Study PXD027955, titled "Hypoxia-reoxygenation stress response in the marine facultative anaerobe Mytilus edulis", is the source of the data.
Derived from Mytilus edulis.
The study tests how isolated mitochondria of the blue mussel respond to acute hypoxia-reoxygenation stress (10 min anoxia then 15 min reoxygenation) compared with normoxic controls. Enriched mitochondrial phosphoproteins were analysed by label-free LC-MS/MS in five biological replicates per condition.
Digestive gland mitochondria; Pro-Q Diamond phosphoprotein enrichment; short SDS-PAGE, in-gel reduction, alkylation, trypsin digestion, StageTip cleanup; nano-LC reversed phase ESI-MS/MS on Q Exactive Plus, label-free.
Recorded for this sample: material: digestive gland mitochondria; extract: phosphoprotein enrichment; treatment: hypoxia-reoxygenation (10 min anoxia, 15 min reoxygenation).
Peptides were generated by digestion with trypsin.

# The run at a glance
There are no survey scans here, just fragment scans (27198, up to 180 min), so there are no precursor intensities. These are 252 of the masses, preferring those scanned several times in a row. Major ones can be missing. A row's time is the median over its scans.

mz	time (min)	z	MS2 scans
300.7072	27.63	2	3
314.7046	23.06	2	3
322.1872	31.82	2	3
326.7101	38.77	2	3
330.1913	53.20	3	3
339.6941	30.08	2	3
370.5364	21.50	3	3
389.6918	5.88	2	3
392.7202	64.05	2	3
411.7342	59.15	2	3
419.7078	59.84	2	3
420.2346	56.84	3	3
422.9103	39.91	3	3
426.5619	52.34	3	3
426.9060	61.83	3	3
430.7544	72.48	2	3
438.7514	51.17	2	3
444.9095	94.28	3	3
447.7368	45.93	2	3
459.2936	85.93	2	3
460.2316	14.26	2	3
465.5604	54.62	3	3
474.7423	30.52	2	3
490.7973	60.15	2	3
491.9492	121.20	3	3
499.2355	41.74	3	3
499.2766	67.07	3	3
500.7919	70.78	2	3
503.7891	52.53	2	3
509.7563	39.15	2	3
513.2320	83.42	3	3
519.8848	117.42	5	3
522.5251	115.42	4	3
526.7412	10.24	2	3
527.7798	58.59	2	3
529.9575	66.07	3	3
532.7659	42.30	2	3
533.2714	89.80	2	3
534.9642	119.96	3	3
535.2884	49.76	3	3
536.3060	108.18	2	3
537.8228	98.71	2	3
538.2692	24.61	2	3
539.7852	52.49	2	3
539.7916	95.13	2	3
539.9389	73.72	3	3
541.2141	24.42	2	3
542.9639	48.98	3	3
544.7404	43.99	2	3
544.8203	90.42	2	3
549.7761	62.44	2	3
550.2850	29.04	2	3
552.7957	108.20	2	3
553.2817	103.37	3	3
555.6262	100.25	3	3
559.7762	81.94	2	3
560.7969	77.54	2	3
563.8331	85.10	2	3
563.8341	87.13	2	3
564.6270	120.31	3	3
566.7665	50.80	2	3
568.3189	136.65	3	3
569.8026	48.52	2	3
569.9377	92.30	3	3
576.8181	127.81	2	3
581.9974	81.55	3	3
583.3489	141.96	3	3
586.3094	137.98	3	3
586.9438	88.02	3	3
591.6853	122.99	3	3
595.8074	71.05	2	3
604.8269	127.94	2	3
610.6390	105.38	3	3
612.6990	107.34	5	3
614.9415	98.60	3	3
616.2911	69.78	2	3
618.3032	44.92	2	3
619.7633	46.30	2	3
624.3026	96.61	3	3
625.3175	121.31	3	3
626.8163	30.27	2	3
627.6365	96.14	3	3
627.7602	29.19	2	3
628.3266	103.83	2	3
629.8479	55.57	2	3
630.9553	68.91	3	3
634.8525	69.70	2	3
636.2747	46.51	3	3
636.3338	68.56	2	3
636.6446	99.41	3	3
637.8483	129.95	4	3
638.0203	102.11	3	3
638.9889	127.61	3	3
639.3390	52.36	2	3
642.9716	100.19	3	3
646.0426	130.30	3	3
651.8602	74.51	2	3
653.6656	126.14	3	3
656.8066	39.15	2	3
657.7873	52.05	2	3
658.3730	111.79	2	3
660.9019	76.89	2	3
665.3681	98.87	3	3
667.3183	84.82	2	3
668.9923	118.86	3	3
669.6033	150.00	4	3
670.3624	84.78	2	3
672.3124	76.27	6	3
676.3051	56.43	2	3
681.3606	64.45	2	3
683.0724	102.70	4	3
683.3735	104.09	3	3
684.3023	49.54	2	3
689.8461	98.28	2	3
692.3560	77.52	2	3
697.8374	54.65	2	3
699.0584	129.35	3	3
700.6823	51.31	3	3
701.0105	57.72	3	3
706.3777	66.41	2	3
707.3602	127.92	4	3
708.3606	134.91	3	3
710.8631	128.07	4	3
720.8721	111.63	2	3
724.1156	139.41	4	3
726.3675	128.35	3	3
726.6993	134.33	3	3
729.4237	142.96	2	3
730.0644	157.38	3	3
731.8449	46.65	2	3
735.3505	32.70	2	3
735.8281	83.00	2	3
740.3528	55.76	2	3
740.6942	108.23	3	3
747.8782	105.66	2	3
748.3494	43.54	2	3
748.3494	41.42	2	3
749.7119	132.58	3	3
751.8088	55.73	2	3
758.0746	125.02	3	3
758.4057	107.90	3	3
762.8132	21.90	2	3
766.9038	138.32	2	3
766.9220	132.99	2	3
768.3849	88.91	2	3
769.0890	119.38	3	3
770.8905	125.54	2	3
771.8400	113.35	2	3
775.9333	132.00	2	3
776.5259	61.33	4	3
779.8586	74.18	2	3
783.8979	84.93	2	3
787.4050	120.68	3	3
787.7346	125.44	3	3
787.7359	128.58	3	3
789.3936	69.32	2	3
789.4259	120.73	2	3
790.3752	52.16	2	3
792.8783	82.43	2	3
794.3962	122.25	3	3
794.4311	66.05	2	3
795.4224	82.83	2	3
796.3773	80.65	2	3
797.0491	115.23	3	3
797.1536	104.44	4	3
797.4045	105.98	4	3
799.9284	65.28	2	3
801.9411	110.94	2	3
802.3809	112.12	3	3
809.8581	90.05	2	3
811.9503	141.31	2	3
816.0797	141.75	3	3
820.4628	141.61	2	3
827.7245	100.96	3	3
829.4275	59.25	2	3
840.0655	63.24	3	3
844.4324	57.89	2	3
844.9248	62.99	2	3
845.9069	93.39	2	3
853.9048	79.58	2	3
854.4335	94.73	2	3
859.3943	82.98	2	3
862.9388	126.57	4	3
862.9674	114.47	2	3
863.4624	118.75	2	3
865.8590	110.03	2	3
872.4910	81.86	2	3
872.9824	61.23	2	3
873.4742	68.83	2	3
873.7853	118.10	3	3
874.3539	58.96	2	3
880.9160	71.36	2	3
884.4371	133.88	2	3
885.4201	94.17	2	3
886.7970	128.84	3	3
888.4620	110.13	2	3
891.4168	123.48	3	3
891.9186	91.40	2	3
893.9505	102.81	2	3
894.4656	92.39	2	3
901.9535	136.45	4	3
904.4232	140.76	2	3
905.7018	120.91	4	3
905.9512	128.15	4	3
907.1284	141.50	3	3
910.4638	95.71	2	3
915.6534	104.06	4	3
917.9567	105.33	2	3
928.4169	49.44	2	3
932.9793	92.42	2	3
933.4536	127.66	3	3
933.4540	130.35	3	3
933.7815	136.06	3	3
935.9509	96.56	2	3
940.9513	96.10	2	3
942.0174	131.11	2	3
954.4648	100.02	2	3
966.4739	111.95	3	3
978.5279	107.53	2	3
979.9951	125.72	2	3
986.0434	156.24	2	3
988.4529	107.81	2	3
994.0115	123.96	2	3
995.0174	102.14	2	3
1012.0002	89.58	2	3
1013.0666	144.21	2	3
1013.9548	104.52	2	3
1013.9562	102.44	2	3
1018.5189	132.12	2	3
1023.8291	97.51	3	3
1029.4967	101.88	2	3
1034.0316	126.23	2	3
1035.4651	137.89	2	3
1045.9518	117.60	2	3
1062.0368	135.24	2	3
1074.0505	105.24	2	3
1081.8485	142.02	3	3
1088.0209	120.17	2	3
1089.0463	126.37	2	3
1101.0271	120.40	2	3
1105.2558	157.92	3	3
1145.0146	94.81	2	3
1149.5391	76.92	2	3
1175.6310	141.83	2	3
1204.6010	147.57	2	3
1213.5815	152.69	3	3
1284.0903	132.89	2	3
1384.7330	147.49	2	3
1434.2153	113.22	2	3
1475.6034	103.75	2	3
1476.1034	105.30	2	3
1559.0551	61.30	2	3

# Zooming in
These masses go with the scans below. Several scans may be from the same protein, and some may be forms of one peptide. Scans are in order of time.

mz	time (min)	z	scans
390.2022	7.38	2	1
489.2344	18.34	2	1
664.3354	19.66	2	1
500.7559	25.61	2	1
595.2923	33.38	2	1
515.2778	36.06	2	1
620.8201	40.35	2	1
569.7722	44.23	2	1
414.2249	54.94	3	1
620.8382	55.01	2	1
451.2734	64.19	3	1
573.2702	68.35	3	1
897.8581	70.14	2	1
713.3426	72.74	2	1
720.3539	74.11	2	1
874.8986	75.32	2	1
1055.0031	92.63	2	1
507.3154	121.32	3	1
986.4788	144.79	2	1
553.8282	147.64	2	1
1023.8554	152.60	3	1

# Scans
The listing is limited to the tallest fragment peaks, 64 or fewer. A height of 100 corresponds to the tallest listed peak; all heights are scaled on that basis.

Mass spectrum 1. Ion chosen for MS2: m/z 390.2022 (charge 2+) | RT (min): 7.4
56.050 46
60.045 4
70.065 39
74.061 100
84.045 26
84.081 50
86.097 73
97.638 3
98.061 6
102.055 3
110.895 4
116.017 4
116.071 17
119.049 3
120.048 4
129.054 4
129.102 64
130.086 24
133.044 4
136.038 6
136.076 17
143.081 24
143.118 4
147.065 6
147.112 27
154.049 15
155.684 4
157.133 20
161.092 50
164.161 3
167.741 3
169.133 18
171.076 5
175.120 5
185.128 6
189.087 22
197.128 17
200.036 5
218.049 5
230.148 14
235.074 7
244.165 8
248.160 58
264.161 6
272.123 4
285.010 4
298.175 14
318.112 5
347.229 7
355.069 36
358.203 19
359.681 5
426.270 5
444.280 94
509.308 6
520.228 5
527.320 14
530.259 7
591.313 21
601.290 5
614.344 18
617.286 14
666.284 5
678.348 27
Assignments: 60.05 = Imm-S; 70.07 = Imm-P; 74.06 = a(1); 84.08 = Imm-K-NH3; 129.10 = y(1)-H2O; 130.09 = y(1)-NH3; 147.11 = y(1); 161.09 = a(2); 169.13 = int. PV-CO; 171.08 = b(2)-H2O; 189.09 = b(2); 197.13 = int. PV; 230.15 = y(2)-H2O; 235.07 = int. SM(ox); 248.16 = y(2); 272.12 = b(3)-CH4SO; 298.18 = int. PVT; 318.11 = b(3)-H2O; 347.23 = y(3); 358.20 = parent-CH4SO 2+; 426.27 = y(4)-H2O; 444.28 = y(4); 527.32 = y(5)-CH4SO; 591.31 = y(5); 678.35 = y(6)
Match: TSM(ox)PVTK
Assignment confidence: confident

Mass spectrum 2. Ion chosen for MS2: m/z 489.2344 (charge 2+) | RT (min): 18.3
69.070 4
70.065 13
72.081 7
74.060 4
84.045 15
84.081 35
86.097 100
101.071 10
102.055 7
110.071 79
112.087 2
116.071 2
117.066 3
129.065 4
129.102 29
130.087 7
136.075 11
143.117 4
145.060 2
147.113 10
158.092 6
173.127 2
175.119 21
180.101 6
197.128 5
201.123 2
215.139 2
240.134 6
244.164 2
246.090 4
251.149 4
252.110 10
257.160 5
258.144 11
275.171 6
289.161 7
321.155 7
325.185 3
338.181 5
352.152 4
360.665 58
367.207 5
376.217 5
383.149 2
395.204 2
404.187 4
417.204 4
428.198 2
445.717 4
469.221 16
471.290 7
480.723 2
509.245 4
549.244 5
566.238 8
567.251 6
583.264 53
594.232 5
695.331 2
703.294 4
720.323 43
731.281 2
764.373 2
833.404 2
Assignments: 86.10 = Imm-L/I; 110.07 = Imm-H; 112.09 = Imm-R-NH3; 117.07 = a(2); 136.08 = Imm-Y; 145.06 = b(2); 158.09 = y(1)-NH3; 175.12 = y(1); 240.13 = b(3)-H2O; 246.09 = int. NM; 251.15 = int. IH; 252.11 = int. HN; 258.14 = b(3); 321.16 = y(2)-NH3; 338.18 = y(2); 352.15 = y(5)-NH3 2+; 360.67 = y(5) 2+; 367.21 = a(4); 383.15 = int. HNM; 395.20 = b(4); 417.20 = y(6) 2+; 445.72 = y(7) 2+; 469.22 = y(3); 480.72 = parent-NH3 2+; 509.25 = b(5); 566.24 = y(4)-NH3; 583.26 = y(4); 703.29 = y(5)-NH3; 720.32 = y(5); 833.40 = y(6)
Match: SGIHNMYR
Assignment confidence: confident

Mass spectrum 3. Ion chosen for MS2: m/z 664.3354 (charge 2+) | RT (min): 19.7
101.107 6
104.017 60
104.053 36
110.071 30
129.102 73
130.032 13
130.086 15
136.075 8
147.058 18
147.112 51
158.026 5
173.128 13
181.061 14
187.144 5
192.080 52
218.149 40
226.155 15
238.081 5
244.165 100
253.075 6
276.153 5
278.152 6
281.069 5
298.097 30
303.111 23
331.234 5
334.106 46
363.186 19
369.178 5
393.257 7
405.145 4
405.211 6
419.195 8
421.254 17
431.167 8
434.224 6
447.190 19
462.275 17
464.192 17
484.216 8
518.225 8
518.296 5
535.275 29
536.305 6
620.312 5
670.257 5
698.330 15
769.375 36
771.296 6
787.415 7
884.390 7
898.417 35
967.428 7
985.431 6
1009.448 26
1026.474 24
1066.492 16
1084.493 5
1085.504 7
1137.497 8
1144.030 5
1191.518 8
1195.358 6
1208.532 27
Assignments: 101.11 = Imm-K; 110.07 = Imm-H; 129.10 = y(1)-H2O; 130.09 = y(1)-NH3; 147.11 = y(1); 226.16 = y(2)-H2O; 244.17 = y(2); 298.10 = b(2); 484.22 = b(8)-H2O 2+; 670.26 = b(5); 771.30 = b(6); 884.39 = b(7); 967.43 = b(8)-H2O; 985.43 = b(8); 1066.49 = b(9)-H2O; 1084.49 = b(9); 1085.50 = b(9) isotope
Match: C(cam)HKEDTITVPK
Assignment confidence: confident

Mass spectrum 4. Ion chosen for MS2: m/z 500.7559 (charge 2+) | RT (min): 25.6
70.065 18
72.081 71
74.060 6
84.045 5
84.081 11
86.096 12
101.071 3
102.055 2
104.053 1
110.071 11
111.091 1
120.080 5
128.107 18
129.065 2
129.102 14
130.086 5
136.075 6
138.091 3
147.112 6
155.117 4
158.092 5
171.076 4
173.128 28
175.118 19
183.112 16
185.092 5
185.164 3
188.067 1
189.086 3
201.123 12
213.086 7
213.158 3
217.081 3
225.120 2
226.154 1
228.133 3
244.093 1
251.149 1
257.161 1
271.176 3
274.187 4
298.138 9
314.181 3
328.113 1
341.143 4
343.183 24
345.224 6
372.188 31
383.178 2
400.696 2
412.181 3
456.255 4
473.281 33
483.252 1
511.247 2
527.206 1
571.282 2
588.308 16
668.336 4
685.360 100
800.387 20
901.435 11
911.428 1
Assignments: 70.07 = Imm-P; 72.08 = Imm-V; 74.06 = Imm-T; 84.05 = Imm-Q-NH3; 101.07 = Imm-Q; 158.09 = y(1)-NH3; 173.13 = a(2); 175.12 = y(1); 183.11 = b(2)-H2O; 185.09 = int. DP-CO; 189.09 = int. TD-CO; 201.12 = b(2); 213.09 = int. DP; 217.08 = int. TD; 244.09 = int. DQ; 257.16 = y(2)-NH3; 274.19 = y(2); 298.14 = b(3)-H2O; 328.11 = int. DPD; 341.14 = int. PDQ; 343.18 = y(6) 2+; 345.22 = y(3); 400.70 = y(7) 2+; 412.18 = int. PDQA; 456.26 = y(4)-NH3; 473.28 = y(4); 511.25 = int. PDQAV; 571.28 = y(5)-NH3; 588.31 = y(5); 668.34 = y(6)-NH3; 685.36 = y(6); 800.39 = y(7); 901.44 = y(8)
Match: VTDPDQAVR
Assignment confidence: confident

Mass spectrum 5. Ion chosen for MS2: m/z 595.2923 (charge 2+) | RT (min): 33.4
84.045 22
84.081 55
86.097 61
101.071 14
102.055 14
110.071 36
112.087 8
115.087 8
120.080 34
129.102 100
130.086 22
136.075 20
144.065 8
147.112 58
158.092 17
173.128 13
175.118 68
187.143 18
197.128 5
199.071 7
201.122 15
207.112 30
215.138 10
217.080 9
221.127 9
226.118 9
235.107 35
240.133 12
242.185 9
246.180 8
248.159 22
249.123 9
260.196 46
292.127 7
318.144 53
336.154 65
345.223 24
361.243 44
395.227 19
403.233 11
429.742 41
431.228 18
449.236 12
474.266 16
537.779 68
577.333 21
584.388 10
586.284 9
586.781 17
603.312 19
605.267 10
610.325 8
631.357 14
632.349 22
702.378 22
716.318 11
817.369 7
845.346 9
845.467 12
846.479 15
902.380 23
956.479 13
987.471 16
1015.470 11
Assignments: 84.05 = Imm-E-H2O; 86.10 = Imm-L/I; 102.06 = Imm-E; 112.09 = Imm-R-NH3; 158.09 = y(1)-NH3; 175.12 = y(1); 199.07 = b(2)-H2O; 217.08 = b(2); 345.22 = y(3); 429.74 = y(7) 2+; 474.27 = y(4); 537.78 = y(9) 2+; 586.28 = parent-H2O 2+; 586.78 = parent-NH3 2+; 603.31 = y(5); 702.38 = y(6); 716.32 = b(6); 902.38 = b(8); 956.48 = y(8)-NH3; 987.47 = a(9); 1015.47 = b(9)
Match: DTDRVEEGIR
Assignment confidence: confident

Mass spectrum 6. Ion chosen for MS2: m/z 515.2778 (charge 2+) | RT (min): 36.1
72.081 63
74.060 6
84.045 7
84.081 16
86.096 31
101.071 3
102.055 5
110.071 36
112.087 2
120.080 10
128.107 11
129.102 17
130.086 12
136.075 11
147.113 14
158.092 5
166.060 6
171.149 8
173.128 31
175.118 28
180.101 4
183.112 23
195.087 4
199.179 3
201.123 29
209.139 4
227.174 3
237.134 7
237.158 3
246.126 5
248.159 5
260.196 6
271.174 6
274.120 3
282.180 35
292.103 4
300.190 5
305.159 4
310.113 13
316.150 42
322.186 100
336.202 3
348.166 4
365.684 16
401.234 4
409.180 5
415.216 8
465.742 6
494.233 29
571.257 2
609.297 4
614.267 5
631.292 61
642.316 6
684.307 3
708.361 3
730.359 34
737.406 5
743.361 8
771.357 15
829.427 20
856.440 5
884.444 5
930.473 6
Assignments: 72.08 = Imm-V; 74.06 = Imm-T; 110.07 = Imm-H; 112.09 = Imm-R-NH3; 120.08 = Imm-F; 158.09 = y(1)-NH3; 173.13 = a(2); 175.12 = y(1); 183.11 = b(2)-H2O; 195.09 = int. HG; 201.12 = b(2); 209.14 = int. VH-CO; 237.13 = int. VH; 282.18 = b(3)-H2O; 300.19 = b(3); 305.16 = y(2)-NH3; 310.11 = int. HGD; 316.15 = y(5) 2+; 322.19 = y(2); 336.20 = int. VVH; 365.68 = y(6) 2+; 409.18 = int. VHGD; 415.22 = y(7) 2+; 465.74 = y(8) 2+; 494.23 = y(4); 614.27 = y(5)-NH3; 631.29 = y(5); 708.36 = b(7); 730.36 = y(6); 829.43 = y(7); 930.47 = y(8)
Match: VTVVHGDFR
Assignment confidence: confident

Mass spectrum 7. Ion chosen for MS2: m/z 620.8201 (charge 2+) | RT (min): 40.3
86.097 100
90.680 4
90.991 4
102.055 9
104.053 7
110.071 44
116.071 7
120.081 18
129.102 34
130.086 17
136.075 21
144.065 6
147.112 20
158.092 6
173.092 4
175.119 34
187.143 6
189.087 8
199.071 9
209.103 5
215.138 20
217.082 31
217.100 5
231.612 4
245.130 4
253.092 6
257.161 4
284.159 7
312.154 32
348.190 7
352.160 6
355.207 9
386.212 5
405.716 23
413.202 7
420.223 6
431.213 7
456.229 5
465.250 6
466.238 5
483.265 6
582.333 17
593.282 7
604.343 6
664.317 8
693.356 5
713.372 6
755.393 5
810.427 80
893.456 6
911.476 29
Assignments: 86.10 = Imm-L/I; 104.05 = Imm-M; 110.07 = Imm-H; 129.10 = y(1)-H2O; 130.09 = y(1)-NH3; 147.11 = y(1); 187.14 = int. TI-CO; 189.09 = a(2); 199.07 = b(2)-H2O; 209.10 = int. HA; 215.14 = int. TI; 217.08 = b(2); 312.15 = b(3)-H2O; 355.21 = y(3); 405.72 = y(7) 2+; 413.20 = b(4)-H2O; 431.21 = b(4); 456.23 = int. PMVQ; 466.24 = y(4)-NH3; 483.27 = y(4); 582.33 = y(5); 593.28 = int. PMVQH; 664.32 = int. PMVQHA; 713.37 = y(6); 810.43 = y(7); 893.46 = y(8)-H2O; 911.48 = y(8)
Match: DTITPMVQHAK
Assignment confidence: confident

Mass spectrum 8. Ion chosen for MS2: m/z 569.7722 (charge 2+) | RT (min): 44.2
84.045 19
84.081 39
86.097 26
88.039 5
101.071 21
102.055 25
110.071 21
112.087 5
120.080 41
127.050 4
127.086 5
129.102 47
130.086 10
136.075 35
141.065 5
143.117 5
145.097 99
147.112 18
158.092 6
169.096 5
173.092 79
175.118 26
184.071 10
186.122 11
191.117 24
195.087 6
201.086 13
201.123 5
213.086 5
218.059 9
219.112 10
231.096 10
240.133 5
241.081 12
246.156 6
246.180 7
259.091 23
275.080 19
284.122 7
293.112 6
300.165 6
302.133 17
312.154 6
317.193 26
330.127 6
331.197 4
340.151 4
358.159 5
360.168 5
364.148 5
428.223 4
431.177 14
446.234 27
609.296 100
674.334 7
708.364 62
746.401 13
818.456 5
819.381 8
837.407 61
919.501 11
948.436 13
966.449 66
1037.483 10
Assignments: 84.05 = Imm-E-H2O; 102.06 = Imm-E; 112.09 = Imm-R-NH3; 136.08 = Imm-Y; 145.10 = a(2); 158.09 = y(1)-NH3; 173.09 = b(2); 175.12 = y(1); 201.09 = int. AE; 231.10 = int. EE-CO; 241.08 = int. EE-H2O; 246.16 = y(2); 259.09 = int. EE; 284.12 = b(3)-H2O; 293.11 = int. YE; 300.17 = y(3)-NH3; 302.13 = b(3); 317.19 = y(3); 330.13 = int. AEE; 340.15 = int. EEV-H2O; 358.16 = int. EEV; 364.15 = int. YEA; 428.22 = y(4)-H2O; 431.18 = b(4); 446.23 = y(4); 609.30 = y(5); 708.36 = y(6); 837.41 = y(7); 948.44 = y(8)-H2O; 966.45 = y(8); 1037.48 = y(9)
Match: TAEEVYEAAR
Assignment confidence: confident

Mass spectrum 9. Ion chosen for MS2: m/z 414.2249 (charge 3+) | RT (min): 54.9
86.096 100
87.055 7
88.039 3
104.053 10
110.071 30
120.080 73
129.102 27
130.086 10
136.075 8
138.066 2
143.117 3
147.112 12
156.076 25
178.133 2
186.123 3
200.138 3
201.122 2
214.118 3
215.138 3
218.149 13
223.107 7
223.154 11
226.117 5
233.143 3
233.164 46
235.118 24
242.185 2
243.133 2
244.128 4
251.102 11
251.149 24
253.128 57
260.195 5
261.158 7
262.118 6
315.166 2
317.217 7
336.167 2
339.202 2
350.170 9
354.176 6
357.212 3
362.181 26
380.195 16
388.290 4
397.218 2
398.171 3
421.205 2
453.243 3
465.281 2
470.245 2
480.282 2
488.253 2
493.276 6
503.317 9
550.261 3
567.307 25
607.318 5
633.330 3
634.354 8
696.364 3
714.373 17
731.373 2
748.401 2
Assignments: 86.10 = Imm-L/I; 87.06 = Imm-N; 88.04 = Imm-D; 104.05 = Imm-M; 110.07 = Imm-H; 129.10 = y(1)-H2O; 130.09 = y(1)-NH3; 147.11 = y(1); 223.15 = a(2); 242.19 = y(2)-H2O; 251.15 = b(2); 260.20 = y(2); 357.21 = int. DKL; 362.18 = b(3)-H2O; 380.20 = b(3); 388.29 = y(3); 465.28 = a(4); 488.25 = int. MDKL; 493.28 = b(4); 503.32 = y(4); 607.32 = b(5); 634.35 = y(5); 731.37 = y(6)-NH3; 748.40 = y(6)
Match: HLEINMDKLK
Assignment confidence: probable

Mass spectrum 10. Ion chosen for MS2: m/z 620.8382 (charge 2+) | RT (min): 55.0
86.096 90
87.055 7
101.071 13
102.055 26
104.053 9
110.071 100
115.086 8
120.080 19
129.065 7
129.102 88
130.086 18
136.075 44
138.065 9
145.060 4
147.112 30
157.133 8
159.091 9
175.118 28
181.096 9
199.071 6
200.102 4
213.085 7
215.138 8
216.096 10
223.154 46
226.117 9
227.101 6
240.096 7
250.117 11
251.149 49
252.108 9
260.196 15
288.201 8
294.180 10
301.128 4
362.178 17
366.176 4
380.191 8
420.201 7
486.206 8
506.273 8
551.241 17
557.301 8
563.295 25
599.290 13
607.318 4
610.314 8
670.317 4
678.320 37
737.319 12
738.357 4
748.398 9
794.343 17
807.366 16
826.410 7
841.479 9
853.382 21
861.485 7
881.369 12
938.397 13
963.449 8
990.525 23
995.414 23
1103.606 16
Same neutral mass as scan 9, at another charge and at about the same time. The peaks in common include that scan's b(2), b(3), b(5), y(1), y(2) and y(6).
Assignments: 86.10 = Imm-L/I; 87.06 = Imm-N; 102.06 = Imm-E; 104.05 = Imm-M; 110.07 = Imm-H; 129.10 = y(1)-H2O; 130.09 = y(1)-NH3; 147.11 = y(1); 223.15 = a(2); 251.15 = b(2); 260.20 = y(2); 362.18 = b(3)-H2O; 380.19 = b(3); 607.32 = b(5); 738.36 = b(6); 748.40 = y(6); 853.38 = b(7); 861.49 = y(7); 990.53 = y(8); 1103.61 = y(9)
Match: HLEINMDKLK
Assignment confidence: confident

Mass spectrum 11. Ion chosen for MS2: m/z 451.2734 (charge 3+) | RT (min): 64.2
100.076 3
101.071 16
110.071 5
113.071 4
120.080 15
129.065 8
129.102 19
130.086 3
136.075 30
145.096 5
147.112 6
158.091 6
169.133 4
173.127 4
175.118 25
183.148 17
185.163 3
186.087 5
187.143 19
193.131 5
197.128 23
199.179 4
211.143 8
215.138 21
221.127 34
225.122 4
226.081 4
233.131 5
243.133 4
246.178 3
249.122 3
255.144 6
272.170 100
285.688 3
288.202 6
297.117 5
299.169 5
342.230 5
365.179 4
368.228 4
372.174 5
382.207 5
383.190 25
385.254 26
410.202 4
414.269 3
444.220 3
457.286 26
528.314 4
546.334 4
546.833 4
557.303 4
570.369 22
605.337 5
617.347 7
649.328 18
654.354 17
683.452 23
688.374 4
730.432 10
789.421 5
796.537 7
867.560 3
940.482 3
Assignments: 101.07 = Imm-Q; 158.09 = y(1)-NH3; 175.12 = y(1); 215.14 = a(2); 225.12 = b(2)-H2O; 243.13 = b(2); 255.14 = y(2)-NH3; 272.17 = y(2); 285.69 = y(5) 2+; 299.17 = int. NAI; 342.23 = y(6) 2+; 457.29 = y(4); 546.83 = y(10)-NH3 2+; 570.37 = y(5); 683.45 = y(6); 796.54 = y(7)
Match: EIQNAILLGKPR
Assignment confidence: confident

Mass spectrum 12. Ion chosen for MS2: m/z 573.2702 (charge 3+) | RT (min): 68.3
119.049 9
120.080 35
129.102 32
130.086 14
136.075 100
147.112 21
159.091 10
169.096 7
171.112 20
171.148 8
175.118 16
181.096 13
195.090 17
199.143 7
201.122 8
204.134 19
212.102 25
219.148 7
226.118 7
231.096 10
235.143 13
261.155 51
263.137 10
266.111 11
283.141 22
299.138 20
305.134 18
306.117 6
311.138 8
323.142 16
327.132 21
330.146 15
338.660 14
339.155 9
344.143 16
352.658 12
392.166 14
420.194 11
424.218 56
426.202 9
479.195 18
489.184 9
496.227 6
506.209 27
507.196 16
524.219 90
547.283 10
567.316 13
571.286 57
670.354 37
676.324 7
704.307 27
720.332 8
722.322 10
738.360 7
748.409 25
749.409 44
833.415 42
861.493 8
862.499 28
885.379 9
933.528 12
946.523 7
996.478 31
Assignments: 120.08 = Imm-F; 129.10 = y(1)-H2O; 130.09 = y(1)-NH3; 136.08 = Imm-Y; 147.11 = y(1); 195.09 = b(2); 204.13 = y(2); 212.10 = int. NP; 235.14 = int. YV-CO; 261.16 = y(3); 263.14 = int. YV; 299.14 = int. YY-CO; 305.13 = b(3)-H2O; 306.12 = b(3)-NH3; 311.14 = b(6) 2+; 323.14 = b(3); 327.13 = int. YY; 352.66 = b(7)-H2O 2+; 392.17 = b(4)-H2O; 424.22 = y(4); 426.20 = int. YYV; 496.23 = a(5); 506.21 = b(5)-H2O; 507.20 = b(5)-NH3; 524.22 = b(5); 571.29 = y(5); 670.35 = y(6); 704.31 = b(7)-H2O; 722.32 = b(7); 833.42 = y(7); 885.38 = b(8); 996.48 = y(8)
Match: HGQSNPTYYVFYGGK
Assignment confidence: confident

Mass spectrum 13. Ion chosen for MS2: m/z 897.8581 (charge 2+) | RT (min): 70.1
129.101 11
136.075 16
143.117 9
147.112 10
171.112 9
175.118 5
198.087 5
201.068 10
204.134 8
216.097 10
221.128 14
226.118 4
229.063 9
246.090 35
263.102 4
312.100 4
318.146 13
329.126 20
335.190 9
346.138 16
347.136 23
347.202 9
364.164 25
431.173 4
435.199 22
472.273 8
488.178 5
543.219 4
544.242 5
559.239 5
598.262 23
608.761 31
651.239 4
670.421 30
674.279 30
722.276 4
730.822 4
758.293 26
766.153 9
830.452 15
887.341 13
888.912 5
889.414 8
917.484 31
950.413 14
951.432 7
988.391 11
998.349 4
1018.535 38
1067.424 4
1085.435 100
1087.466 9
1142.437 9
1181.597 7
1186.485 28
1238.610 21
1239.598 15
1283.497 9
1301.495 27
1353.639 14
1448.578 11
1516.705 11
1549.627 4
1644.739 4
Assignments: 129.10 = y(1)-H2O; 136.08 = Imm-Y; 147.11 = y(1); 198.09 = int. NT-H2O; 204.13 = y(2); 216.10 = int. NT; 229.06 = b(2)-NH3; 246.09 = b(2); 263.10 = int. FD; 329.13 = b(3)-H2O; 347.14 = b(3); 364.16 = y(3); 435.20 = y(4); 488.18 = int. PTEC(cam); 543.22 = y(9) 2+; 598.26 = y(5); 651.24 = int. PTEC(cam)Y; 722.28 = int. PTEC(cam)YA; 758.29 = y(6); 887.34 = y(7); 988.39 = y(8); 1067.42 = y(9)-H2O; 1085.44 = y(9); 1186.49 = y(10); 1283.50 = y(11)-H2O; 1301.50 = y(11); 1448.58 = y(12); 1549.63 = y(13)
Match: MNTFDTPTEC(cam)YAC(cam)GK
Assignment confidence: confident

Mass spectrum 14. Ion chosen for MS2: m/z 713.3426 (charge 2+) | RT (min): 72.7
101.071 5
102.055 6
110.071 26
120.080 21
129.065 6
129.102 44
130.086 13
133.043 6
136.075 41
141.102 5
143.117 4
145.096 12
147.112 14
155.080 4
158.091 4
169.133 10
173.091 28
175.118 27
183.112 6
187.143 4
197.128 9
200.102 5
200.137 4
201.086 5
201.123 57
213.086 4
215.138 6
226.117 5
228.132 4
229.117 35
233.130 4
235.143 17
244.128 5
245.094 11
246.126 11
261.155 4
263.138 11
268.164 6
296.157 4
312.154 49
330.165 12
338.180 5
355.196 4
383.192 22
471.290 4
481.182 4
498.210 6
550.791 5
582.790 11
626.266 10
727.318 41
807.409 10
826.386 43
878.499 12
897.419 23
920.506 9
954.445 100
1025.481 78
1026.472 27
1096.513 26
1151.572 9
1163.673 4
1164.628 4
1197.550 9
Assignments: 101.07 = Imm-Q; 129.07 = int. AG; 133.04 = Imm-C(cam); 136.08 = Imm-Y; 145.10 = int. TA-CO; 155.08 = int. TA-H2O; 158.09 = y(1)-NH3; 173.09 = int. TA; 175.12 = y(1); 187.14 = int. LT-CO; 197.13 = int. LT-H2O; 200.10 = int. AAG; 201.12 = a(2); 215.14 = int. LT; 226.12 = int. TAA-H2O; 228.13 = int. GAV; 229.12 = b(2); 244.13 = int. TAA; 312.15 = b(3)-H2O; 330.17 = b(3); 338.18 = y(2); 383.19 = b(4)-H2O; 481.18 = y(3)-NH3; 498.21 = y(3); 626.27 = y(4); 727.32 = y(5); 826.39 = y(6); 897.42 = y(7); 954.45 = y(8); 1025.48 = y(9); 1096.51 = y(10); 1197.55 = y(11)
Match: DLTAAGAVTQC(cam)YR
Assignment confidence: confident

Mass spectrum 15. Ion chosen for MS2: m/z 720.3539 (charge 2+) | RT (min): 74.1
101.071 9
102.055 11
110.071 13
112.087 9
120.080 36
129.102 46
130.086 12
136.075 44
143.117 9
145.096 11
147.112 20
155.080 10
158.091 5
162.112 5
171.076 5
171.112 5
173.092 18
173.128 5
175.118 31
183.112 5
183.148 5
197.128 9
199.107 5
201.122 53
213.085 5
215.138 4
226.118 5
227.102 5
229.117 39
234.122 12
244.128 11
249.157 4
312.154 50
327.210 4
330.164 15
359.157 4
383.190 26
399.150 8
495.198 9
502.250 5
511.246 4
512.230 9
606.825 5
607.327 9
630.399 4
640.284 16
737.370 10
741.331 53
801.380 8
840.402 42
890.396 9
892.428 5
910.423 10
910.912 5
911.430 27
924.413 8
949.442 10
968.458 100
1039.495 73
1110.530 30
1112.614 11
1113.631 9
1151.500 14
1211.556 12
Relative to scan 14, this peptide measures about 14.02 Da heavier. The peaks in common include that scan's b(2), b(3) and y(1). Moved by the same mass: that scan's y(3) to 512.23, y(4) to 640.28, y(5) to 741.33, y(6) to 840.40, y(7) to 911.43.
Assignments: 101.07 = Imm-Q; 112.09 = Imm-R-NH3; 136.08 = Imm-Y; 143.12 = int. AV-CO; 145.10 = int. TA-CO; 155.08 = int. TA-H2O; 158.09 = y(1)-NH3; 171.11 = int. AV; 173.09 = int. TA; 175.12 = y(1); 197.13 = int. LT-H2O; 201.12 = a(2); 215.14 = int. LT; 226.12 = int. TAA-H2O; 229.12 = b(2); 244.13 = int. TAA; 312.15 = b(3)-H2O; 330.16 = b(3); 383.19 = b(4)-H2O; 495.20 = y(3)-NH3; 511.25 = b(6)-H2O; 512.23 = y(3); 640.28 = y(4); 741.33 = y(5); 840.40 = y(6); 911.43 = y(7); 968.46 = y(8); 1039.50 = y(9); 1110.53 = y(10)
Match: DLTAAGAVTQC(pam)YR
Assignment confidence: likely

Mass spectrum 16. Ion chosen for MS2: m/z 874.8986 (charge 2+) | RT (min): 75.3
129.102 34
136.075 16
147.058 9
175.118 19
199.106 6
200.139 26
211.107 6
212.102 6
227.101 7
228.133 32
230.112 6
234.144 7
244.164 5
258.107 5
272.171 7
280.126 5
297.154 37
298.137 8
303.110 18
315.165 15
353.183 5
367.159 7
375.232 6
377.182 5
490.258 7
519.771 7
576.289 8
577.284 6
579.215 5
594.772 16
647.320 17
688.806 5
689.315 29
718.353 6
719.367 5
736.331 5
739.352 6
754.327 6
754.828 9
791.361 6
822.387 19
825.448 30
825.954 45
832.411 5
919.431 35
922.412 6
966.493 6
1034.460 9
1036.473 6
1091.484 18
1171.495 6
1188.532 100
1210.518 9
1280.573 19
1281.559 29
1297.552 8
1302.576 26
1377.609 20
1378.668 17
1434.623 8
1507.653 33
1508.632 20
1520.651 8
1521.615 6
Assignments: 175.12 = y(1); 200.14 = a(2); 211.11 = b(2)-NH3; 212.10 = int. NP; 228.13 = b(2); 297.15 = b(3)-H2O; 298.14 = b(3)-NH3; 315.17 = b(3); 576.29 = y(4); 594.77 = y(11) 2+; 647.32 = y(5); 718.35 = y(6); 832.41 = y(7); 919.43 = y(8); 1034.46 = y(9); 1091.48 = y(10); 1171.50 = y(11)-NH3; 1188.53 = y(11); 1302.58 = y(12); 1520.65 = y(14)
Match: NLSMNPGDSNAATNWR selected as M+1
Assignment confidence: confident

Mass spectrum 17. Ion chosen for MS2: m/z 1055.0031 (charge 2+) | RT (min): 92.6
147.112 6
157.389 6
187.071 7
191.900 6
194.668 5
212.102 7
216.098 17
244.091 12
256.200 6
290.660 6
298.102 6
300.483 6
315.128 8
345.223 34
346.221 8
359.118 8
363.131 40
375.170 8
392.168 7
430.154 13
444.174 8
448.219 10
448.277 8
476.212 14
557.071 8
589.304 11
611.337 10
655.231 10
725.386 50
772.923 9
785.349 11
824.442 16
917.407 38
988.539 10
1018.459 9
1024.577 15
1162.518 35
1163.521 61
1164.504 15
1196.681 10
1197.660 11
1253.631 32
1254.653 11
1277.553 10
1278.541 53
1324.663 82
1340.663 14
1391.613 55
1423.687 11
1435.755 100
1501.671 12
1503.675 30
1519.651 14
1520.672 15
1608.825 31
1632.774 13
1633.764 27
Assignments: 147.11 = y(1); 187.07 = b(2); 244.09 = int. DAG; 298.10 = b(3)-NH3; 315.13 = b(3); 359.12 = int. DQD; 430.15 = b(4); 448.28 = y(4); 611.34 = y(5); 655.23 = b(7)-NH3; 725.39 = y(6); 785.35 = b(8); 824.44 = y(7); 1024.58 = y(9); 1253.63 = y(11); 1324.66 = y(12); 1608.83 = y(15)
Match: ADQDAGNIANDSLVNYTTVK
Assignment confidence: confident
Apparently also in the isolation window: TNM(ox)LLQLDGSTPAC(cam)EDIGR/2 at m/z 1053.99, with 216.10 = b(2); 345.22 = y(3); 363.13 = b(3); 476.21 = b(4); 917.41 = y(8); 1018.46 = y(9); 1162.52 = y(11)

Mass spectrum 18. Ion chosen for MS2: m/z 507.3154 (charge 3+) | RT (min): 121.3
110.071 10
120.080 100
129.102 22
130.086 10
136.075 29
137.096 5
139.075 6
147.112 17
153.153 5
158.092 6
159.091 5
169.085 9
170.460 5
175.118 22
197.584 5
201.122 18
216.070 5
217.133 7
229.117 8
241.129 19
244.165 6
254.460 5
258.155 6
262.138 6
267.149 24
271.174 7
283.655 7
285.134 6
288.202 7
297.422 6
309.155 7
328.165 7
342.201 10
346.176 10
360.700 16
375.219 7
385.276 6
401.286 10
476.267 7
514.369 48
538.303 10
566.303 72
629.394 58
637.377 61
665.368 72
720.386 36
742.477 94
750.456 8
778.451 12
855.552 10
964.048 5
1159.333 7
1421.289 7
Assignments: 158.09 = y(1)-NH3; 175.12 = y(1); 201.12 = int. LD-CO; 229.12 = int. LD; 241.13 = b(2)-NH3; 258.16 = b(2); 271.17 = y(2)-NH3; 283.66 = b(5) 2+; 288.20 = y(2); 309.16 = int. PPN; 342.20 = int. ILD; 401.29 = y(3); 514.37 = y(4); 566.30 = b(5); 629.39 = y(5); 637.38 = a(6); 665.37 = b(6); 742.48 = y(6); 750.46 = a(7); 778.45 = b(7); 855.55 = y(7)
Match: TRPPNVILDLILR
Assignment confidence: confident

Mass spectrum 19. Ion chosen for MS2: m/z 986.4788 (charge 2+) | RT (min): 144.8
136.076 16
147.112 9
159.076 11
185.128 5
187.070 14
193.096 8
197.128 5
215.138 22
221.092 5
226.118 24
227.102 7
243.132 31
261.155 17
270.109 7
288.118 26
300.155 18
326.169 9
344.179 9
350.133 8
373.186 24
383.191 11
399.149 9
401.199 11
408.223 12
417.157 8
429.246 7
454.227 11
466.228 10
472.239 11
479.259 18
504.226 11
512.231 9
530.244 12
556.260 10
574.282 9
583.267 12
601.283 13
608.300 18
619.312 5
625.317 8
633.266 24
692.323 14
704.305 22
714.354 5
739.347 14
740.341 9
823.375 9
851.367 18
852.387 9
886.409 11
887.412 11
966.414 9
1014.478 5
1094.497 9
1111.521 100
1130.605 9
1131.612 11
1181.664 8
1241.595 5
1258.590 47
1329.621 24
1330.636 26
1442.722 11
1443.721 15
Assignments: 147.11 = y(1); 159.08 = int. TG; 185.13 = int. LA; 187.07 = int. GE; 215.14 = a(2); 226.12 = int. PQ; 243.13 = b(2); 261.16 = y(2); 270.11 = int. ETG-H2O; 288.12 = int. ETG; 300.16 = int. GEL; 326.17 = b(3)-H2O; 344.18 = b(3); 373.19 = int. FPQ; 383.19 = b(4)-H2O; 401.20 = b(4); 408.22 = y(3); 417.16 = int. ETGE; 429.25 = int. LAFP; 479.26 = y(4); 504.23 = int. PQFM; 512.23 = b(5)-H2O; 530.24 = b(5); 556.26 = y(9) 2+; 608.30 = y(5); 625.32 = b(6)-H2O; 633.27 = int. PQFME; 704.31 = int. PQFMEA; 714.35 = b(7); 739.35 = y(6); 886.41 = y(7); 887.41 = y(7) isotope; 1014.48 = y(8); 1094.50 = y(9)-NH3; 1111.52 = y(9); 1258.59 = y(10); 1329.62 = y(11); 1442.72 = y(12); 1443.72 = y(12) isotope
Match: LETGELAFPQFMEAFNK
Assignment confidence: confident

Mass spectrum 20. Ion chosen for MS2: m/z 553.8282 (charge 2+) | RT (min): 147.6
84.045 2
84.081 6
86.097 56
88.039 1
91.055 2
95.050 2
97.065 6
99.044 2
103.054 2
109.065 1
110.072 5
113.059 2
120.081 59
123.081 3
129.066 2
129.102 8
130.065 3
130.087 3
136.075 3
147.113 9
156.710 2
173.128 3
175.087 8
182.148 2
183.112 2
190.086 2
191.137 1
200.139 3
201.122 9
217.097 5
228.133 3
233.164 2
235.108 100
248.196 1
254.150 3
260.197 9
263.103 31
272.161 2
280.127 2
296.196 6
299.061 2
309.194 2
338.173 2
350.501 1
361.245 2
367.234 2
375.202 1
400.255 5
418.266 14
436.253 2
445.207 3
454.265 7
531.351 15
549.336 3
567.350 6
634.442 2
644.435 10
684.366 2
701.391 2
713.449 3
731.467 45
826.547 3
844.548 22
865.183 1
Assignments: 84.08 = Imm-K-NH3; 86.10 = Imm-L/I; 88.04 = a(1); 120.08 = Imm-F; 129.10 = y(1)-H2O; 130.09 = y(1)-NH3; 147.11 = y(1); 173.13 = int. LS-CO; 183.11 = int. LS-H2O; 201.12 = int. LS; 235.11 = a(2); 254.15 = int. LGT-H2O; 260.20 = y(2); 263.10 = b(2); 272.16 = int. LGT; 361.25 = y(3); 400.26 = y(4)-H2O; 418.27 = y(4); 445.21 = b(4)-H2O; 531.35 = y(5); 644.44 = y(6); 731.47 = y(7); 826.55 = y(8)-H2O; 844.55 = y(8)
Match: DFLSLLGTLK
Assignment confidence: confident

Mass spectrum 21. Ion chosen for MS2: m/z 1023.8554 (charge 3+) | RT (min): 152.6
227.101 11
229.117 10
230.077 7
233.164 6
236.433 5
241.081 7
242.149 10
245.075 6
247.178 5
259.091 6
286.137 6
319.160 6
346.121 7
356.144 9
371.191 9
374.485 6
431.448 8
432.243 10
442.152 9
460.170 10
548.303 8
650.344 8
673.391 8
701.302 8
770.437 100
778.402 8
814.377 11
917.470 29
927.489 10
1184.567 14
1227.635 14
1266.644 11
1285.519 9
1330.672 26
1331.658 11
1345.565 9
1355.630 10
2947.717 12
Assignments: 229.12 = int. DL; 230.08 = b(2); 242.15 = int. LQ; 371.19 = int. IQE; 442.15 = b(4)-H2O; 460.17 = b(4); 673.39 = y(6); 701.30 = b(6); 770.44 = y(7); 917.47 = y(8); 927.49 = b(8); 1184.57 = b(10); 1330.67 = y(12)
Match: DNETLQLIQEIQNSIGDLQM(ox)PPNTTLK
Assignment confidence: probable

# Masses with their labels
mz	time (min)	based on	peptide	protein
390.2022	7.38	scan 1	TSM(ox)PVTK	ACAD10 (A0A8S3RDD0)
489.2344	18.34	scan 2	SGIHNMYR	60S ribosomal protein L18a (A0A8S3V934)
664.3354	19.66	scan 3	C(cam)HKEDTITVPK	ACAD10 (A0A8S3RDD0)
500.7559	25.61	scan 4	VTDPDQAVR	ACAD10 (A0A8S3RDD0)
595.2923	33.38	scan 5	DTDRVEEGIR	Vinculin (A0A8S3SQS6)
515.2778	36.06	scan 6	VTVVHGDFR	ACAD10 (A0A8S3RDD0)
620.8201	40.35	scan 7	DTITPMVQHAK	Vinculin (A0A8S3SQS6)
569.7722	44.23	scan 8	TAEEVYEAAR	Iron-sulfur clusters transporter ABCB7, mitochondrial (A0A8S3R156)
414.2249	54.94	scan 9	HLEINMDKLK	ACAD10 (A0A8S3RDD0)
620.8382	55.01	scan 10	HLEINMDKLK	ACAD10 (A0A8S3RDD0)
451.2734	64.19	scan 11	EIQNAILLGKPR	VAV (A0A8S3VDH0)
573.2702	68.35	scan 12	HGQSNPTYYVFYGGK	ACAD10 (A0A8S3RDD0)
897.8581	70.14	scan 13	MNTFDTPTEC(cam)YAC(cam)GK	VAV (A0A8S3VDH0)
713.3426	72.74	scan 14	DLTAAGAVTQC(cam)YR	60S ribosomal protein L18a (A0A8S3V934)
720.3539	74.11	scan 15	DLTAAGAVTQC(pam)YR (uncertain)	60S ribosomal protein L18a (A0A8S3V934), if the peptide is right
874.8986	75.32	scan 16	NLSMNPGDSNAATNWR selected as M+1	Vinculin (A0A8S3SQS6)
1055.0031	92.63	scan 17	ADQDAGNIANDSLVNYTTVK	Iron-sulfur clusters transporter ABCB7, mitochondrial (A0A8S3R156)
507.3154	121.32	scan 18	TRPPNVILDLILR	non-specific serine/threonine protein kinase (A0A8S3TPM7)
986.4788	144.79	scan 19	LETGELAFPQFMEAFNK	ACAD10 (A0A8S3RDD0)
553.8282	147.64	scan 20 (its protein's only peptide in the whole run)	DFLSLLGTLK	EF-hand domain-containing protein (A0A8S3UHL9) (rests on one peptide)
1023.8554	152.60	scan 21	DNETLQLIQEIQNSIGDLQM(ox)PPNTTLK	VAV (A0A8S3VDH0)

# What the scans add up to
- Scans 1, 3, 4, 6, 9, 10, 12 and 19: 7 peptides of ACAD10 (MEDL_20494, A0A8S3RDD0). These scans cover residues 33-39, 87-103, 162-170, 183-203, 225-239 and 389-397 of its 555 residues.
- Scans 2 and 14: 2 peptides of 60S ribosomal protein L18a (MEDL_65605, A0A8S3V934). These scans cover residues 88-95 and 99-111 of its 176 residues. Scan 15 may belong here too.
- Scans 5, 7 and 16: 3 peptides of Vinculin (MEDL_36897, A0A8S3SQS6). These scans cover residues 363-372 and 422-448 of its 709 residues.
- Scans 8 and 17: 2 peptides of Iron-sulfur clusters transporter ABCB7, mitochondrial (MEDL_13604, A0A8S3R156). These scans cover residues 276-295 and 482-491 of its 635 residues.
- Scans 11, 13 and 21: 3 peptides of VAV (MEDL_67046, A0A8S3VDH0). These scans cover residues 266-277, 389-415 and 545-559 of its 897 residues.